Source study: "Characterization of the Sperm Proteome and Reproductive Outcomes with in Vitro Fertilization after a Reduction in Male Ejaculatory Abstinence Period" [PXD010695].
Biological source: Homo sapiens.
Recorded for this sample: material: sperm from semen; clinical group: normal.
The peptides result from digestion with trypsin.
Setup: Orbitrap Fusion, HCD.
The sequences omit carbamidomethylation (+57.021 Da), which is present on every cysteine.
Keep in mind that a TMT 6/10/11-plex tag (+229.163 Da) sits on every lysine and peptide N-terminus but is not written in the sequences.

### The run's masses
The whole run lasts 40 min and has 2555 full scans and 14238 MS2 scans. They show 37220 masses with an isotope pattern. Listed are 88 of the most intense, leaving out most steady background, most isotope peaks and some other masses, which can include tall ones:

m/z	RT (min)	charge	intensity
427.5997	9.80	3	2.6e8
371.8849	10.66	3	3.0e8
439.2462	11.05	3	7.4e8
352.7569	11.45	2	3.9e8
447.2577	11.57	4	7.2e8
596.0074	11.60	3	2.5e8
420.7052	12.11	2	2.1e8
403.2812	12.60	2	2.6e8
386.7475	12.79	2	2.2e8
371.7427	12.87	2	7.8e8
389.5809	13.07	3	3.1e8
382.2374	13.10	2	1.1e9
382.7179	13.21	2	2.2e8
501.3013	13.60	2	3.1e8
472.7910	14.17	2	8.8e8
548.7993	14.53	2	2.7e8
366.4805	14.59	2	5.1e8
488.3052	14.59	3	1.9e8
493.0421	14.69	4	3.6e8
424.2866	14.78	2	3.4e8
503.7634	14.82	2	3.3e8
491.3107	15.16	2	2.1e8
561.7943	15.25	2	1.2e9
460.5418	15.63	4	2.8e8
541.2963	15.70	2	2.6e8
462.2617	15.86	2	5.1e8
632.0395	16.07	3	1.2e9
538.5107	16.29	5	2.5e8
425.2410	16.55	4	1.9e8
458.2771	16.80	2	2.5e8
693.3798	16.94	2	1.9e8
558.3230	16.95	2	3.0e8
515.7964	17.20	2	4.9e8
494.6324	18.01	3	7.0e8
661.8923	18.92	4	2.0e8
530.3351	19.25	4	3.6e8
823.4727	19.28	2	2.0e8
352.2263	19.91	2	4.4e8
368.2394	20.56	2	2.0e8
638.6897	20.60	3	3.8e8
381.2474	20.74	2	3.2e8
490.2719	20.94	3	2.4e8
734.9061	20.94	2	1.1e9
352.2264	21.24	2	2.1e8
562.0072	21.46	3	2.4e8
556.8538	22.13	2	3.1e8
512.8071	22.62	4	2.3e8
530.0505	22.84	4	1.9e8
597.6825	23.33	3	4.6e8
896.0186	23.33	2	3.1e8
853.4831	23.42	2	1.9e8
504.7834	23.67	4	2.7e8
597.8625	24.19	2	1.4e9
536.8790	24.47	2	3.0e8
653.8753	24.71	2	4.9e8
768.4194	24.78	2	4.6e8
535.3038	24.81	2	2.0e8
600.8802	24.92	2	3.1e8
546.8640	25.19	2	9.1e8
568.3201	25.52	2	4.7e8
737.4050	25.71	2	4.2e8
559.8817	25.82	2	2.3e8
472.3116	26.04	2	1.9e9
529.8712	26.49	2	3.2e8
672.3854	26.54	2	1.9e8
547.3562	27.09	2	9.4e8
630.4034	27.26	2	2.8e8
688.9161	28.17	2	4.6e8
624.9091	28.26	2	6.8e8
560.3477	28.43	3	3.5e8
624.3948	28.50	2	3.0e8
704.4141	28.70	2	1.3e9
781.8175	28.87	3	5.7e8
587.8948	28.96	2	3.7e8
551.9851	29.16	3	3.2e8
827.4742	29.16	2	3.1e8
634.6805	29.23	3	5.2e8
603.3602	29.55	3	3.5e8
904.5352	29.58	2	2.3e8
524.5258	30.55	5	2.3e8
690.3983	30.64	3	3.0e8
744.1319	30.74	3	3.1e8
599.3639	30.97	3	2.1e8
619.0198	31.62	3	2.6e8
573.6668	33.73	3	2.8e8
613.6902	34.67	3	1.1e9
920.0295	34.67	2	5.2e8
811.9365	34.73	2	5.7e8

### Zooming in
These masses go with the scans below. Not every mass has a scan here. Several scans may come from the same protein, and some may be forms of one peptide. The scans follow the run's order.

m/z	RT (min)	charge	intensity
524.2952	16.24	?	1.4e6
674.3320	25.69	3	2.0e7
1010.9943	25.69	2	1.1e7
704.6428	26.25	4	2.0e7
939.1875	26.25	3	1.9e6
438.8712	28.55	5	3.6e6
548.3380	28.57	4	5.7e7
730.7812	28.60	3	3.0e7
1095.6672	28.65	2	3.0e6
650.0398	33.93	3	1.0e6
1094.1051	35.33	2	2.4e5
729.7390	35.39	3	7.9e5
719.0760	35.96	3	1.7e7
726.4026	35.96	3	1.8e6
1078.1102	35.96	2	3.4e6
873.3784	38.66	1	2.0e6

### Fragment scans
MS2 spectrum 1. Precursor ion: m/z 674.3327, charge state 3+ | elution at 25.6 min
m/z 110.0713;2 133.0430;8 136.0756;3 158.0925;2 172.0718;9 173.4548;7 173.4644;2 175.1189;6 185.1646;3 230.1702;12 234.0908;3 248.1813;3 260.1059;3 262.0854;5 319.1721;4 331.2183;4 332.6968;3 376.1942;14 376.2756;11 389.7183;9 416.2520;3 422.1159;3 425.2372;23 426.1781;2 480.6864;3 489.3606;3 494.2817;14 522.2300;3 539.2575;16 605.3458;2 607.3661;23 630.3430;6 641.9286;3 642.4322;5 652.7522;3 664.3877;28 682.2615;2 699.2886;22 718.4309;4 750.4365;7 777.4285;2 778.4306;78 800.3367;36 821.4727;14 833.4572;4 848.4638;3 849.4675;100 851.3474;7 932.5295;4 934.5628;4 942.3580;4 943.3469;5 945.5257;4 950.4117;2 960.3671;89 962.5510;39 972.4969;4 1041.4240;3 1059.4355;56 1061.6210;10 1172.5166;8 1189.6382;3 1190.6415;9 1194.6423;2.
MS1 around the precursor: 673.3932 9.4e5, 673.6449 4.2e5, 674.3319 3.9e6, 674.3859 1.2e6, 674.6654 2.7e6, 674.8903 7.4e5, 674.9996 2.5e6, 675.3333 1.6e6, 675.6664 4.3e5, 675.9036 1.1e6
Ranked matches: {"TYLGNALVCTCYGGSR": "99%"}
Protein: Fibronectin (FN1, P02751)
Assignments:
m/z 110.0713;2[unassigned] 133.0430;8[C(cam) immonium] 136.0756;3[Y immonium] 158.0925;2[y1-NH3] 172.0718;9[int GN] 173.4548;7[unassigned] 173.4644;2[unassigned] 175.1189;6[y1] 185.1646;3[unassigned] 230.1702;12[cleaved tag] 234.0908;3[int CT-CO] 248.1813;3[unassigned] 260.1059;3[int VC] 262.0854;5[int CT] 319.1721;4[y3] 331.2183;4[b1] 332.6968;3[unassigned] 376.1942;14[y4] 376.2756;11[unassigned] 389.7183;9[unassigned] 416.2520;3[unassigned] 422.1159;3[int CTC] 425.2372;23[unassigned] 426.1781;2[unassigned] 480.6864;3[y8 2+] 489.3606;3[unassigned] 494.2817;14[b2] 522.2300;3[y5-NH3] 539.2575;16[y5] 605.3458;2[unassigned] 607.3661;23[b3] 630.3430;6[unassigned] 641.9286;3[unassigned] 642.4322;5[unassigned] 652.7522;3[unassigned] 664.3877;28[b4] 682.2615;2[y6-NH3] 699.2886;22[y6] 718.4309;4[unassigned] 750.4365;7[a5] 777.4285;2[unassigned] 778.4306;78[b5] 800.3367;36[y7] 821.4727;14[a6] 833.4572;4[unassigned] 848.4638;3[unassigned] 849.4675;100[b6] 851.3474;7[unassigned] 932.5295;4[unassigned] 934.5628;4[a7] 942.3580;4[y8-H2O] 943.3469;5[y8-NH3] 945.5257;4[b7-NH3] 950.4117;2[unassigned] 960.3671;89[y8] 962.5510;39[b7] 972.4969;4[unassigned] 1041.4240;3[y9-H2O] 1059.4355;56[y9] 1061.6210;10[b8] 1172.5166;8[y10] 1189.6382;3[unassigned] 1190.6415;9[unassigned] 1194.6423;2[unassigned].
Likely co-fragmented peptide: WVDINDK/2 at m/z 674.39, with 376.28 = y1; 605.35 = y3; 630.34 = b3; 718.43 = y4; 833.46 = y5; 932.53 = y6; 972.50 = b6

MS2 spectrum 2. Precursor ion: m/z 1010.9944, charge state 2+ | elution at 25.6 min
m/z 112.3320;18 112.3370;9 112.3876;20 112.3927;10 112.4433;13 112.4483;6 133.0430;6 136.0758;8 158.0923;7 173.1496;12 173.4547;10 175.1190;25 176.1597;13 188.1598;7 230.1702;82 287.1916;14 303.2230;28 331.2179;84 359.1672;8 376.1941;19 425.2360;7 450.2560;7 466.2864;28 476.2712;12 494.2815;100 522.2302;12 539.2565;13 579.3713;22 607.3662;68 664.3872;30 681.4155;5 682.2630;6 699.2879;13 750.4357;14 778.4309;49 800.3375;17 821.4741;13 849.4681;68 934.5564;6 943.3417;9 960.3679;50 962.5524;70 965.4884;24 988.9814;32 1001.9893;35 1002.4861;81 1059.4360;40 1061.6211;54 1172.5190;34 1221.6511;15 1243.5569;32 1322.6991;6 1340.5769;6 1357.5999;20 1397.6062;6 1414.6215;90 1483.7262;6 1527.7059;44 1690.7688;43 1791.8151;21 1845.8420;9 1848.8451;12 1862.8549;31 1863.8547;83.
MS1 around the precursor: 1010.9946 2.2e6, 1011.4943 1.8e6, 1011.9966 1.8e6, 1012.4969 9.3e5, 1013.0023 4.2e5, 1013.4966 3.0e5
Same neutral mass as scan 1, at another charge and at about the same time. Shared peaks include that scan's y1, y4, y5, y6, y7, y8, y9 and y10.
Ranked matches: {"TYLGNALVCTCYGGSR": "99%"}
Protein: Fibronectin (FN1, P02751)
Assignments:
m/z 112.3320;18[unassigned] 112.3370;9[unassigned] 112.3876;20[unassigned] 112.3927;10[unassigned] 112.4433;13[unassigned] 112.4483;6[unassigned] 133.0430;6[C(cam) immonium] 136.0758;8[Y immonium] 158.0923;7[y1-NH3] 173.1496;12[unassigned] 173.4547;10[unassigned] 175.1190;25[y1] 176.1597;13[unassigned] 188.1598;7[unassigned] 230.1702;82[cleaved tag] 287.1916;14[unassigned] 303.2230;28[a1] 331.2179;84[b1] 359.1672;8[y4-NH3] 376.1941;19[y4] 425.2360;7[unassigned] 450.2560;7[unassigned] 466.2864;28[a2] 476.2712;12[b2-H2O] 494.2815;100[b2] 522.2302;12[y5-NH3] 539.2565;13[y5] 579.3713;22[a3] 607.3662;68[b3] 664.3872;30[b4] 681.4155;5[unassigned] 682.2630;6[y6-NH3] 699.2879;13[y6] 750.4357;14[a5] 778.4309;49[b5] 800.3375;17[y7] 821.4741;13[a6] 849.4681;68[b6] 934.5564;6[a7] 943.3417;9[y8-NH3] 960.3679;50[y8] 962.5524;70[b7] 965.4884;24[unassigned] 988.9814;32[unassigned] 1001.9893;35[p-H2O 2+] 1002.4861;81[p-NH3 2+] 1059.4360;40[y9] 1061.6211;54[b8] 1172.5190;34[y10] 1221.6511;15[b9] 1243.5569;32[y11] 1322.6991;6[b10] 1340.5769;6[y12-NH3] 1357.5999;20[y12] 1397.6062;6[y13-NH3] 1414.6215;90[y13] 1483.7262;6[unassigned] 1527.7059;44[y14] 1690.7688;43[y15] 1791.8151;21[unassigned] 1845.8420;9[unassigned] 1848.8451;12[unassigned] 1862.8549;31[unassigned] 1863.8547;83[unassigned].

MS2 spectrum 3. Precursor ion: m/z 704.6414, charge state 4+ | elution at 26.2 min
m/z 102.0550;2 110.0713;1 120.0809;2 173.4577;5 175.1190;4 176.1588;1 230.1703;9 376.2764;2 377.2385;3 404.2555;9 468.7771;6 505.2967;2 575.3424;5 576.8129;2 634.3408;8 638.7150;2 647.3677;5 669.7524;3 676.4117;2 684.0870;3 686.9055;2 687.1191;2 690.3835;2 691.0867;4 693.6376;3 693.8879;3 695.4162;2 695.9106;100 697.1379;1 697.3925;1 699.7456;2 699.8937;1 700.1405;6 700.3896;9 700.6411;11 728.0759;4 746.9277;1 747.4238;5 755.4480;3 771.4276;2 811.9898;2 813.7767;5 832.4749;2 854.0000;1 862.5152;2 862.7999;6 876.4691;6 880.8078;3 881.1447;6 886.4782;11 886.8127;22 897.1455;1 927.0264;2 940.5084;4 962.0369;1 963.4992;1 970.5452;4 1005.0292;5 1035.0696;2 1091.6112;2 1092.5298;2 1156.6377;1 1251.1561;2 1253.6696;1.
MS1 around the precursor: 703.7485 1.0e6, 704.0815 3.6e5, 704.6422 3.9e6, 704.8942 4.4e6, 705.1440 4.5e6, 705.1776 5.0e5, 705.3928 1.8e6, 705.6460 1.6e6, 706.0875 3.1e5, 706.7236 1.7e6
Ranked matches: {"FQELESETLKSEEFQKR": "99%"}
Protein: Prostatic acid phosphatase (ACP3, P15309)
Assignments:
m/z 102.0550;2[E immonium] 110.0713;1[unassigned] 120.0809;2[F immonium] 173.4577;5[unassigned] 175.1190;4[y1] 176.1588;1[unassigned] 230.1703;9[cleaved tag] 376.2764;2[unassigned] 377.2385;3[b1] 404.2555;9[y4 2+] 468.7771;6[y5 2+] 505.2967;2[b2] 575.3424;5[y10 3+] 576.8129;2[y7 2+] 634.3408;8[b3] 638.7150;2[unassigned] 647.3677;5[y12 3+] 669.7524;3[unassigned] 676.4117;2[unassigned] 684.0870;3[unassigned] 686.9055;2[unassigned] 687.1191;2[unassigned] 690.3835;2[y13 3+] 691.0867;4[unassigned] 693.6376;3[unassigned] 693.8879;3[unassigned] 695.4162;2[unassigned] 695.9106;100[unassigned] 697.1379;1[unassigned] 697.3925;1[unassigned] 699.7456;2[unassigned] 699.8937;1[unassigned] 700.1405;6[p-H2O 4+] 700.3896;9[p-NH3 4+] 700.6411;11[p-NH3 4+ iso1] 728.0759;4[y14 3+] 746.9277;1[y8-NH3 2+] 747.4238;5[b4] 755.4480;3[y8 2+] 771.4276;2[unassigned] 811.9898;2[y9 2+] 813.7767;5[y16 3+] 832.4749;2[b10 2+] 854.0000;1[y10-NH3 2+] 862.5152;2[y10 2+] 862.7999;6[unassigned] 876.4691;6[b5] 880.8078;3[unassigned] 881.1447;6[b16 3+] 886.4782;11[unassigned] 886.8127;22[unassigned] 897.1455;1[unassigned] 927.0264;2[y11 2+] 940.5084;4[b12 2+] 962.0369;1[y12-NH3 2+] 963.4992;1[b6] 970.5452;4[y12 2+] 1005.0292;5[b13 2+] 1035.0696;2[y13 2+] 1091.6112;2[y14 2+] 1092.5298;2[unassigned] 1156.6377;1[unassigned] 1251.1561;2[unassigned] 1253.6696;1[unassigned].

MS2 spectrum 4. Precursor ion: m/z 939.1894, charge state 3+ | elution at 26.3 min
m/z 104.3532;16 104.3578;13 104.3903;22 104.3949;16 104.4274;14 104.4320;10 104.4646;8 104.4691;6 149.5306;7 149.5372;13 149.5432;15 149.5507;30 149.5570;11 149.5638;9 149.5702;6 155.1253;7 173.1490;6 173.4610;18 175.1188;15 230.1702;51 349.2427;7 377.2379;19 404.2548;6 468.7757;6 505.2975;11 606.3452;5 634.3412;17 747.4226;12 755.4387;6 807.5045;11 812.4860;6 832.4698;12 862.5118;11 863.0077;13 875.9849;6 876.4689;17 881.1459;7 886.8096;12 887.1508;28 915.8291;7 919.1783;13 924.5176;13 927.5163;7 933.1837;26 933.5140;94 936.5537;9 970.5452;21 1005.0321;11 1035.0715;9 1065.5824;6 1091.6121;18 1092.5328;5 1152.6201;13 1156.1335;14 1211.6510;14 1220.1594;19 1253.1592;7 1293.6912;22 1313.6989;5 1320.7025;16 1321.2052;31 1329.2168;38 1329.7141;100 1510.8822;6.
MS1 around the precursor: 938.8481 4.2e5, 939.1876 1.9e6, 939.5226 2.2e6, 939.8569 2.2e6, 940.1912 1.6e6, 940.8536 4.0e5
The same neutral mass as scan 3, in a different charge state and at about the same time. The peaks in common include scan 3's y1, y4 2+, y5 2+, y8 2+, y10 2+, y12 2+, y13 2+ and y14 2+.
Ranked matches: {"FQELESETLKSEEFQKR": "99%"}
Protein: Prostatic acid phosphatase (ACP3, P15309)
Assignments:
m/z 104.3532;16[unassigned] 104.3578;13[unassigned] 104.3903;22[unassigned] 104.3949;16[unassigned] 104.4274;14[unassigned] 104.4320;10[unassigned] 104.4646;8[unassigned] 104.4691;6[unassigned] 149.5306;7[unassigned] 149.5372;13[unassigned] 149.5432;15[unassigned] 149.5507;30[unassigned] 149.5570;11[unassigned] 149.5638;9[unassigned] 149.5702;6[unassigned] 155.1253;7[unassigned] 173.1490;6[unassigned] 173.4610;18[unassigned] 175.1188;15[y1] 230.1702;51[cleaved tag] 349.2427;7[a1] 377.2379;19[b1] 404.2548;6[y4 2+] 468.7757;6[y5 2+] 505.2975;11[b2] 606.3452;5[a3] 634.3412;17[b3] 747.4226;12[b4] 755.4387;6[y8 2+] 807.5045;11[y4] 812.4860;6[unassigned] 832.4698;12[b10 2+] 862.5118;11[y10 2+] 863.0077;13[y10 2+ iso1] 875.9849;6[b11 2+] 876.4689;17[b5] 881.1459;7[unassigned] 886.8096;12[unassigned] 887.1508;28[unassigned] 915.8291;7[unassigned] 919.1783;13[unassigned] 924.5176;13[unassigned] 927.5163;7[unassigned] 933.1837;26[p-H2O 3+] 933.5140;94[p-NH3 3+] 936.5537;9[y5] 970.5452;21[y12 2+] 1005.0321;11[b13 2+] 1035.0715;9[y13 2+] 1065.5824;6[y6] 1091.6121;18[y14 2+] 1092.5328;5[b7] 1152.6201;13[y7] 1156.1335;14[y15 2+] 1211.6510;14[y16-NH3 2+] 1220.1594;19[y16 2+] 1253.1592;7[unassigned] 1293.6912;22[unassigned] 1313.6989;5[unassigned] 1320.7025;16[unassigned] 1321.2052;31[b16 2+] 1329.2168;38[unassigned] 1329.7141;100[unassigned] 1510.8822;6[unassigned].

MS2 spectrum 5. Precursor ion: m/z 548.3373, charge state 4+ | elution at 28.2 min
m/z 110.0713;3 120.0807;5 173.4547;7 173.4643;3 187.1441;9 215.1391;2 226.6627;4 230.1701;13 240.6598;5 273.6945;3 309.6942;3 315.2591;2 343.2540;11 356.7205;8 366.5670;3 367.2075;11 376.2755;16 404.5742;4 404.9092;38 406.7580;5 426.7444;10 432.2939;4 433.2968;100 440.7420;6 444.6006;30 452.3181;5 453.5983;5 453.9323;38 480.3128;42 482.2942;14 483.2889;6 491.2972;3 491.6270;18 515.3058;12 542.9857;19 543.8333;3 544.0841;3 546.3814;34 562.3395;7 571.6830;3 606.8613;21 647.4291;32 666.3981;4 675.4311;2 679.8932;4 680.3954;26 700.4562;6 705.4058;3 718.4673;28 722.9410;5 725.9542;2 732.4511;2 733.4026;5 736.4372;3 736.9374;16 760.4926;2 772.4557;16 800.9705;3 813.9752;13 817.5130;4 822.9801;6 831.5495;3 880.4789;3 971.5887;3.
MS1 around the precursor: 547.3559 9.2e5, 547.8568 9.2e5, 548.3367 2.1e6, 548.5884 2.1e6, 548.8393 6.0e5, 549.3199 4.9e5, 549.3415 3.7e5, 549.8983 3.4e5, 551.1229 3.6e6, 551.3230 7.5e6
Ranked matches: {"LHPYKDFIATLGK": "99%"}
Protein: Prostatic acid phosphatase (ACP3, P15309)
Assignments:
m/z 110.0713;3[H immonium] 120.0807;5[F immonium] 173.4547;7[unassigned] 173.4643;3[unassigned] 187.1441;9[int TL-CO] 215.1391;2[int TL] 226.6627;4[unassigned] 230.1701;13[cleaved tag] 240.6598;5[b2 2+] 273.6945;3[y3 2+] 309.6942;3[unassigned] 315.2591;2[a1] 343.2540;11[b1] 356.7205;8[unassigned] 366.5670;3[b5 3+] 367.2075;11[unassigned] 376.2755;16[y1] 404.5742;4[unassigned] 404.9092;38[b6 3+] 406.7580;5[unassigned] 426.7444;10[unassigned] 432.2939;4[unassigned] 433.2968;100[y2] 440.7420;6[unassigned] 444.6006;30[unassigned] 452.3181;5[a2] 453.5983;5[unassigned] 453.9323;38[b7 3+] 480.3128;42[b2] 482.2942;14[unassigned] 483.2889;6[unassigned] 491.2972;3[unassigned] 491.6270;18[b8 3+] 515.3058;12[b9 3+] 542.9857;19[unassigned] 543.8333;3[p-H2O 4+] 544.0841;3[p-NH3 4+] 546.3814;34[y3] 562.3395;7[unassigned] 571.6830;3[unassigned] 606.8613;21[b6 2+] 647.4291;32[y4] 666.3981;4[unassigned] 675.4311;2[unassigned] 679.8932;4[unassigned] 680.3954;26[b7 2+] 700.4562;6[y5-H2O] 705.4058;3[unassigned] 718.4673;28[y5] 722.9410;5[unassigned] 725.9542;2[y9 2+] 732.4511;2[unassigned] 733.4026;5[unassigned] 736.4372;3[unassigned] 736.9374;16[b8 2+] 760.4926;2[unassigned] 772.4557;16[b9 2+] 800.9705;3[unassigned] 813.9752;13[b10-H2O 2+] 817.5130;4[unassigned] 822.9801;6[b10 2+] 831.5495;3[y6] 880.4789;3[int PYKDF] 971.5887;3[unassigned].

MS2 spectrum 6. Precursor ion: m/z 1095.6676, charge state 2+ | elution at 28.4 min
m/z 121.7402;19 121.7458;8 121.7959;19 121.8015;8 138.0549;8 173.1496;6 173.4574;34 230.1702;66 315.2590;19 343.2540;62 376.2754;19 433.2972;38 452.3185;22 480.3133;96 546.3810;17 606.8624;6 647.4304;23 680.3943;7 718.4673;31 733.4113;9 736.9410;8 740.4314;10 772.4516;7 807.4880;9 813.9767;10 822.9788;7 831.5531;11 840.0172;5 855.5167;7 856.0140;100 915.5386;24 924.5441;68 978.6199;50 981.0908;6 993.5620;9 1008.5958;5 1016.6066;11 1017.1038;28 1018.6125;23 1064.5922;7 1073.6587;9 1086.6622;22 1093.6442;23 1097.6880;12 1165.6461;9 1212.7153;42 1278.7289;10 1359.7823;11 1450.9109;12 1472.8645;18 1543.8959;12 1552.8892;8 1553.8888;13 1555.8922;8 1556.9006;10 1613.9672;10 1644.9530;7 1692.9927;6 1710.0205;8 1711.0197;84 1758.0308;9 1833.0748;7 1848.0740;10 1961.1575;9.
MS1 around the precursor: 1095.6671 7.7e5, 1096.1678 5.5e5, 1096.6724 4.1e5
Same neutral mass as scan 5, at another charge and at about the same time. The peaks in common include scan 5's b9 2+, b10 2+, y1, y2, y3, y4, y5 and y6.
Ranked matches: {"LHPYKDFIATLGK": "99%"}
Protein: Prostatic acid phosphatase (ACP3, P15309)
Assignments:
m/z 121.7402;19[unassigned] 121.7458;8[unassigned] 121.7959;19[unassigned] 121.8015;8[unassigned] 138.0549;8[unassigned] 173.1496;6[unassigned] 173.4574;34[unassigned] 230.1702;66[cleaved tag] 315.2590;19[a1] 343.2540;62[b1] 376.2754;19[y1] 433.2972;38[y2] 452.3185;22[a2] 480.3133;96[b2] 546.3810;17[y3] 606.8624;6[b6 2+] 647.4304;23[y4] 680.3943;7[b7 2+] 718.4673;31[y5] 733.4113;9[int PYKD] 736.9410;8[b8 2+] 740.4314;10[b4] 772.4516;7[b9 2+] 807.4880;9[y10 2+] 813.9767;10[b10-H2O 2+] 822.9788;7[b10 2+] 831.5531;11[y6] 840.0172;5[unassigned] 855.5167;7[unassigned] 856.0140;100[y11 2+] 915.5386;24[y12-H2O 2+] 924.5441;68[y12 2+] 978.6199;50[y7] 981.0908;6[unassigned] 993.5620;9[int PYKDFI] 1008.5958;5[unassigned] 1016.6066;11[unassigned] 1017.1038;28[unassigned] 1018.6125;23[unassigned] 1064.5922;7[unassigned] 1073.6587;9[unassigned] 1086.6622;22[p-H2O 2+] 1093.6442;23[y8] 1097.6880;12[b5] 1165.6461;9[unassigned] 1212.7153;42[b6] 1278.7289;10[unassigned] 1359.7823;11[b7] 1450.9109;12[y9] 1472.8645;18[b8] 1543.8959;12[b9] 1552.8892;8[unassigned] 1553.8888;13[unassigned] 1555.8922;8[unassigned] 1556.9006;10[unassigned] 1613.9672;10[y10] 1644.9530;7[b10] 1692.9927;6[unassigned] 1710.0205;8[unassigned] 1711.0197;84[y11] 1758.0308;9[b11] 1833.0748;7[unassigned] 1848.0740;10[y12] 1961.1575;9[unassigned].

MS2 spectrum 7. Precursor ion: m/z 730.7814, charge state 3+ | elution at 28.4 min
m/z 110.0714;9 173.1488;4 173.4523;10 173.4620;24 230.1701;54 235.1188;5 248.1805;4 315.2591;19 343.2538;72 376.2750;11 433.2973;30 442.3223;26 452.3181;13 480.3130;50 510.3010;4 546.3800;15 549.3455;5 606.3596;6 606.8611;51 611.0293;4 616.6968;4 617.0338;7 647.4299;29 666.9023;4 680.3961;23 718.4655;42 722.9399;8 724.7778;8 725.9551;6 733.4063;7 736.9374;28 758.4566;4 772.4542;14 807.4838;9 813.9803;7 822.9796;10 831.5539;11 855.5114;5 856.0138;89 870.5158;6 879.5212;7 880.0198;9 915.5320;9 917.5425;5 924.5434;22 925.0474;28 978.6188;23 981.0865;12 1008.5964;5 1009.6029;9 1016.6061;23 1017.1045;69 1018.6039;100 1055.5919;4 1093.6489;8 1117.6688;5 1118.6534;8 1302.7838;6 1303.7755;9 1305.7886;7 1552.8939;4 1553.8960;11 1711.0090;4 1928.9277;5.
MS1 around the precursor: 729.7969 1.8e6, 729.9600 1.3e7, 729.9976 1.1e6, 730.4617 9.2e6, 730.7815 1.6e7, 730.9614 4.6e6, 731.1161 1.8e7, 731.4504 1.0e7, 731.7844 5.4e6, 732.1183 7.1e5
Same neutral mass as scan 6, at another charge and at about the same time. Recurring here: that scan's y5, y6, y7, y8, y10 2+, y11, y11 2+ and y12 2+.
Ranked matches: {"LHPYKDFIATLGK": "99%"}
Protein: Prostatic acid phosphatase (ACP3, P15309)
Assignments:
m/z 110.0714;9[H immonium] 173.1488;4[unassigned] 173.4523;10[unassigned] 173.4620;24[unassigned] 230.1701;54[cleaved tag] 235.1188;5[int HP] 248.1805;4[unassigned] 315.2591;19[a1] 343.2538;72[b1] 376.2750;11[y1] 433.2973;30[y2] 442.3223;26[unassigned] 452.3181;13[a2] 480.3130;50[b2] 510.3010;4[unassigned] 546.3800;15[y3] 549.3455;5[b5 2+] 606.3596;6[unassigned] 606.8611;51[b6 2+] 611.0293;4[unassigned] 616.6968;4[y12 3+] 617.0338;7[y12 3+ iso1] 647.4299;29[y4] 666.9023;4[unassigned] 680.3961;23[b7 2+] 718.4655;42[y5] 722.9399;8[unassigned] 724.7778;8[p-H2O 3+] 725.9551;6[y9 2+] 733.4063;7[int PYKD] 736.9374;28[b8 2+] 758.4566;4[unassigned] 772.4542;14[b9 2+] 807.4838;9[y10 2+] 813.9803;7[b10-H2O 2+] 822.9796;10[b10 2+] 831.5539;11[y6] 855.5114;5[unassigned] 856.0138;89[y11 2+] 870.5158;6[b11-H2O 2+] 879.5212;7[b11 2+] 880.0198;9[b11 2+ iso1] 915.5320;9[y12-H2O 2+] 917.5425;5[unassigned] 924.5434;22[y12 2+] 925.0474;28[y12 2+ iso1] 978.6188;23[y7] 981.0865;12[unassigned] 1008.5964;5[unassigned] 1009.6029;9[unassigned] 1016.6061;23[unassigned] 1017.1045;69[unassigned] 1018.6039;100[unassigned] 1055.5919;4[unassigned] 1093.6489;8[y8] 1117.6688;5[unassigned] 1118.6534;8[unassigned] 1302.7838;6[unassigned] 1303.7755;9[unassigned] 1305.7886;7[unassigned] 1552.8939;4[unassigned] 1553.8960;11[unassigned] 1711.0090;4[y11] 1928.9277;5[unassigned].

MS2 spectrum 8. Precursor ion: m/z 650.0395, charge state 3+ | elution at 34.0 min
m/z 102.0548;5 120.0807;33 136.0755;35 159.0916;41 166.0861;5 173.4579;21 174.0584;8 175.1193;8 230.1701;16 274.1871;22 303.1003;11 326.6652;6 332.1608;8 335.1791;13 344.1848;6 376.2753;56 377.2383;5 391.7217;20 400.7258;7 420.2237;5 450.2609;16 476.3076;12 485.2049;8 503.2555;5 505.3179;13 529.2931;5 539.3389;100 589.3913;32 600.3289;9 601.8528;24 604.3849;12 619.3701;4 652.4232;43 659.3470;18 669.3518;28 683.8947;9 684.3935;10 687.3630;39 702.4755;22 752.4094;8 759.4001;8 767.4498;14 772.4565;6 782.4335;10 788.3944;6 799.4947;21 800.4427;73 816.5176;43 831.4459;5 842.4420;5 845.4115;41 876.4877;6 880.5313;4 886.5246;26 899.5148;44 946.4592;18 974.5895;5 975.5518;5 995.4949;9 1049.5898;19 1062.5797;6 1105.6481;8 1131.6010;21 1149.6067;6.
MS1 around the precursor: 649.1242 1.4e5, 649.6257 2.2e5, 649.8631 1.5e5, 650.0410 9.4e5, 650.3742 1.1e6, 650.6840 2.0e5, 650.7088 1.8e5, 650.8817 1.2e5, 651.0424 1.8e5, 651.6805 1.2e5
Ranked matches: {"NANASLVYSFLYK": "99%"}
Protein: AP-1 complex subunit mu-2 (AP1M2, Q9Y6Q5)
Assignments:
m/z 102.0548;5[unassigned] 120.0807;33[F immonium] 136.0755;35[Y immonium] 159.0916;41[unassigned] 166.0861;5[unassigned] 173.4579;21[unassigned] 174.0584;8[unassigned] 175.1193;8[unassigned] 230.1701;16[cleaved tag] 274.1871;22[unassigned] 303.1003;11[unassigned] 326.6652;6[unassigned] 332.1608;8[unassigned] 335.1791;13[unassigned] 344.1848;6[unassigned] 376.2753;56[y1] 377.2383;5[unassigned] 391.7217;20[unassigned] 400.7258;7[unassigned] 420.2237;5[unassigned] 450.2609;16[unassigned] 476.3076;12[unassigned] 485.2049;8[unassigned] 503.2555;5[unassigned] 505.3179;13[unassigned] 529.2931;5[b3] 539.3389;100[y2] 589.3913;32[unassigned] 600.3289;9[b4] 601.8528;24[unassigned] 604.3849;12[unassigned] 619.3701;4[unassigned] 652.4232;43[y3] 659.3470;18[unassigned] 669.3518;28[b5-H2O] 683.8947;9[unassigned] 684.3935;10[unassigned] 687.3630;39[b5] 702.4755;22[unassigned] 752.4094;8[unassigned] 759.4001;8[unassigned] 767.4498;14[unassigned] 772.4565;6[a6] 782.4335;10[b6-H2O] 788.3944;6[unassigned] 799.4947;21[y4] 800.4427;73[b6] 816.5176;43[unassigned] 831.4459;5[unassigned] 842.4420;5[unassigned] 845.4115;41[unassigned] 876.4877;6[unassigned] 880.5313;4[unassigned] 886.5246;26[y5] 899.5148;44[b7] 946.4592;18[unassigned] 974.5895;5[unassigned] 975.5518;5[unassigned] 995.4949;9[unassigned] 1049.5898;19[y6] 1062.5797;6[b8] 1105.6481;8[unassigned] 1131.6010;21[b9-H2O] 1149.6067;6[b9].

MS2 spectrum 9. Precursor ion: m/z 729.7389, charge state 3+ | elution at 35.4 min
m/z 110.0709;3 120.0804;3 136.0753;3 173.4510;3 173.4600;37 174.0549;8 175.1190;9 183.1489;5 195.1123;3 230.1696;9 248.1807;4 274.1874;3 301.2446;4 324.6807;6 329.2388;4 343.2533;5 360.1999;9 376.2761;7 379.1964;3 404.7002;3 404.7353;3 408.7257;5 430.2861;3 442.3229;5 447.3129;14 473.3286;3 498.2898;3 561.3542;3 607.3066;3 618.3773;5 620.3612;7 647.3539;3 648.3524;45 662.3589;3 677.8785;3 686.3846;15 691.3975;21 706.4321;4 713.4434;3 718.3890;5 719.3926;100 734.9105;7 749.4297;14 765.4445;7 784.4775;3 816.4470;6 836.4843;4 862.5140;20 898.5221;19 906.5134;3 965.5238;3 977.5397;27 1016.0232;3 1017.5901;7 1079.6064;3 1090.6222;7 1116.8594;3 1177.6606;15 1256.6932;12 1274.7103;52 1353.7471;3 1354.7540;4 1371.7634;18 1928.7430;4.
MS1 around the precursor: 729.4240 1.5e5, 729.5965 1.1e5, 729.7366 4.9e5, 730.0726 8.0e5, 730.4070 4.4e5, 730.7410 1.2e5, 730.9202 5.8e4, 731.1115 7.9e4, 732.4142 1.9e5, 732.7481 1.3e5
Ranked matches: {"VTW(+31.99)APPPSIDLTNFLVR": "90%"}
Protein: Fibronectin (FN1, P02751)
Assignments:
m/z 110.0709;3[unassigned] 120.0804;3[F immonium] 136.0753;3[unassigned] 173.4510;3[unassigned] 173.4600;37[unassigned] 174.0549;8[unassigned] 175.1190;9[y1] 183.1489;5[unassigned] 195.1123;3[int PP] 230.1696;9[cleaved tag] 248.1807;4[unassigned] 274.1874;3[y2] 301.2446;4[a1] 324.6807;6[unassigned] 329.2388;4[b1] 343.2533;5[unassigned] 360.1999;9[unassigned] 376.2761;7[unassigned] 379.1964;3[int PPPS] 404.7002;3[unassigned] 404.7353;3[unassigned] 408.7257;5[unassigned] 430.2861;3[b2] 442.3229;5[unassigned] 447.3129;14[unassigned] 473.3286;3[unassigned] 498.2898;3[unassigned] 561.3542;3[unassigned] 607.3066;3[int PPPSID] 618.3773;5[unassigned] 620.3612;7[a3] 647.3539;3[unassigned] 648.3524;45[b3] 662.3589;3[unassigned] 677.8785;3[y12-NH3 2+] 686.3846;15[y12 2+] 691.3975;21[a4] 706.4321;4[unassigned] 713.4434;3[unassigned] 718.3890;5[unassigned] 719.3926;100[b4] 734.9105;7[y13 2+] 749.4297;14[y6] 765.4445;7[unassigned] 784.4775;3[unassigned] 816.4470;6[b5] 836.4843;4[unassigned] 862.5140;20[y7] 898.5221;19[unassigned] 906.5134;3[unassigned] 965.5238;3[unassigned] 977.5397;27[y8] 1016.0232;3[unassigned] 1017.5901;7[unassigned] 1079.6064;3[unassigned] 1090.6222;7[y9] 1116.8594;3[unassigned] 1177.6606;15[y10] 1256.6932;12[y11-H2O] 1274.7103;52[y11] 1353.7471;3[y12-H2O] 1354.7540;4[y12-H2O iso1] 1371.7634;18[y12] 1928.7430;4[unassigned].

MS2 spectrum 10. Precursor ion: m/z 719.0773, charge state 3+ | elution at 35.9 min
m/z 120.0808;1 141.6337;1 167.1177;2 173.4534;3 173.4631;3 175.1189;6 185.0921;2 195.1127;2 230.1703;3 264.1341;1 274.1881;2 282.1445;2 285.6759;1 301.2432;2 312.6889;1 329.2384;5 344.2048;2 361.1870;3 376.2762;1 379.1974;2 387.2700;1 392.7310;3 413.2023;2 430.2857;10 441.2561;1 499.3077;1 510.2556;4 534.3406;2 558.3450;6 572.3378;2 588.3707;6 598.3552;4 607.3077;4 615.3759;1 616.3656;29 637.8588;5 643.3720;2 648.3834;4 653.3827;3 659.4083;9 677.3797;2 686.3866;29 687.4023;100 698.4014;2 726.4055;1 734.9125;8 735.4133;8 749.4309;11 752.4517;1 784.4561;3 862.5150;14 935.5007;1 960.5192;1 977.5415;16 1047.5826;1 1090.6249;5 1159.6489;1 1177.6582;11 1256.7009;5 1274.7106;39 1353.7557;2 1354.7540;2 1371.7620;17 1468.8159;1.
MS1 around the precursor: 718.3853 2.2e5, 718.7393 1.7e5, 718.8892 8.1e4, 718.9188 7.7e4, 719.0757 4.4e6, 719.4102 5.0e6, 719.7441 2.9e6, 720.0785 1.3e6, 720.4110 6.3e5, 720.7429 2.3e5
Compared with scan 9, the neutral mass is about 31.98 Da lighter. Recurring here: scan 9's y7, y8, y9, y10, y11, y12, y12 2+ and y13 2+. Shifted by that mass: scan 9's b3 to 616.37, b4 to 687.40, b5 to 784.46.
Ranked matches: {"VTWAPPPSIDLTNFLVR": "99%"}
Protein: Fibronectin (FN1, P02751)
Assignments:
m/z 120.0808;1[F immonium] 141.6337;1[unassigned] 167.1177;2[int PP-CO] 173.4534;3[unassigned] 173.4631;3[unassigned] 175.1189;6[y1] 185.0921;2[int PS] 195.1127;2[int PP] 230.1703;3[cleaved tag] 264.1341;1[int PPS-H2O] 274.1881;2[y2] 282.1445;2[int PPS] 285.6759;1[unassigned] 301.2432;2[a1] 312.6889;1[unassigned] 329.2384;5[b1] 344.2048;2[unassigned] 361.1870;3[unassigned] 376.2762;1[unassigned] 379.1974;2[int PPPS] 387.2700;1[y3] 392.7310;3[unassigned] 413.2023;2[int PSID] 430.2857;10[b2] 441.2561;1[unassigned] 499.3077;1[unassigned] 510.2556;4[int PPSID] 534.3406;2[y4] 558.3450;6[unassigned] 572.3378;2[unassigned] 588.3707;6[a3] 598.3552;4[b3-H2O] 607.3077;4[int PPPSID] 615.3759;1[unassigned] 616.3656;29[b3] 637.8588;5[y11 2+] 643.3720;2[unassigned] 648.3834;4[y5] 653.3827;3[unassigned] 659.4083;9[a4] 677.3797;2[y12-H2O 2+] 686.3866;29[y12 2+] 687.4023;100[b4] 698.4014;2[unassigned] 726.4055;1[y13-NH3 2+] 734.9125;8[y13 2+] 735.4133;8[y13 2+ iso1] 749.4309;11[y6] 752.4517;1[unassigned] 784.4561;3[b5] 862.5150;14[y7] 935.5007;1[unassigned] 960.5192;1[y8-NH3] 977.5415;16[y8] 1047.5826;1[b8-H2O] 1090.6249;5[y9] 1159.6489;1[y10-H2O] 1177.6582;11[y10] 1256.7009;5[y11-H2O] 1274.7106;39[y11] 1353.7557;2[y12-H2O] 1354.7540;2[y12-H2O iso1] 1371.7620;17[y12] 1468.8159;1[y13].

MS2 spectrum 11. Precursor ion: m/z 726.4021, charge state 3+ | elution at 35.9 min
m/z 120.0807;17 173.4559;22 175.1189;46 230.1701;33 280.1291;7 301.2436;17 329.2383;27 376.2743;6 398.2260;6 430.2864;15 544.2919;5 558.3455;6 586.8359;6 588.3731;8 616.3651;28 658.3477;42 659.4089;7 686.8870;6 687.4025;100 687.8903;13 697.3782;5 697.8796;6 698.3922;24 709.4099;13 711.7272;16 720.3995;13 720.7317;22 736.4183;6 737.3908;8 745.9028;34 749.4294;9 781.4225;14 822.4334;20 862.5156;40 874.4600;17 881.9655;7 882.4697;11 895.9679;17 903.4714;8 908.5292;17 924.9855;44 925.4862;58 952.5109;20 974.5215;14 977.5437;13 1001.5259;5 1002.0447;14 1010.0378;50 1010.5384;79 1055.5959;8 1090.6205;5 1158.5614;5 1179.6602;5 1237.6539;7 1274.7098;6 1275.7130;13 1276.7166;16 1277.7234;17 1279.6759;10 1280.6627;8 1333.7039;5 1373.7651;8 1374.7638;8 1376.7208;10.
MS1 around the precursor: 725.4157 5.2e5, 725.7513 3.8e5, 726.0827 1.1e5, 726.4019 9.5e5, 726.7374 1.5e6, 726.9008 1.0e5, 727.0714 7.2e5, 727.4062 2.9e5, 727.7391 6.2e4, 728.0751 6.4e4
Ranked matches: not identified

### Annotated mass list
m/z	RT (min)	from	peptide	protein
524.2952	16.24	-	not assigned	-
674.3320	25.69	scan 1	TYLGNALVCTCYGGSR	FN1
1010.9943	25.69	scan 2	TYLGNALVCTCYGGSR	FN1
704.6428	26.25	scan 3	FQELESETLKSEEFQKR	ACP3
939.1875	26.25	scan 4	FQELESETLKSEEFQKR	ACP3
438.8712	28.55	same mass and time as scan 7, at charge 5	LHPYKDFIATLGK	ACP3
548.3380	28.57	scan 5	LHPYKDFIATLGK	ACP3
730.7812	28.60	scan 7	LHPYKDFIATLGK	ACP3
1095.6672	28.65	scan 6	LHPYKDFIATLGK	ACP3
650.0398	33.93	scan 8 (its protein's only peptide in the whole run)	NANASLVYSFLYK	AP1M2 (rests on one peptide)
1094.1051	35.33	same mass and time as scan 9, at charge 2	VTW(+31.99)APPPSIDLTNFLVR	FN1
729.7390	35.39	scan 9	VTW(+31.99)APPPSIDLTNFLVR	FN1
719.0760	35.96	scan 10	VTWAPPPSIDLTNFLVR	FN1
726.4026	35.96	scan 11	not assigned	-
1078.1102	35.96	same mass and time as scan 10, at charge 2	VTWAPPPSIDLTNFLVR	FN1
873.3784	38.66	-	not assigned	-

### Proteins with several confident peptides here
- Scans 1, 2, 9 and 10: 2 peptides of Fibronectin (FN1, P02751). These scans cover residues 68-83 and 1376-1392 of its 2477 residues.
- Scans 3, 4, 5, 6 and 7: 2 peptides of Prostatic acid phosphatase (ACP3, P15309). These scans cover residues 164-193 of its 386 residues.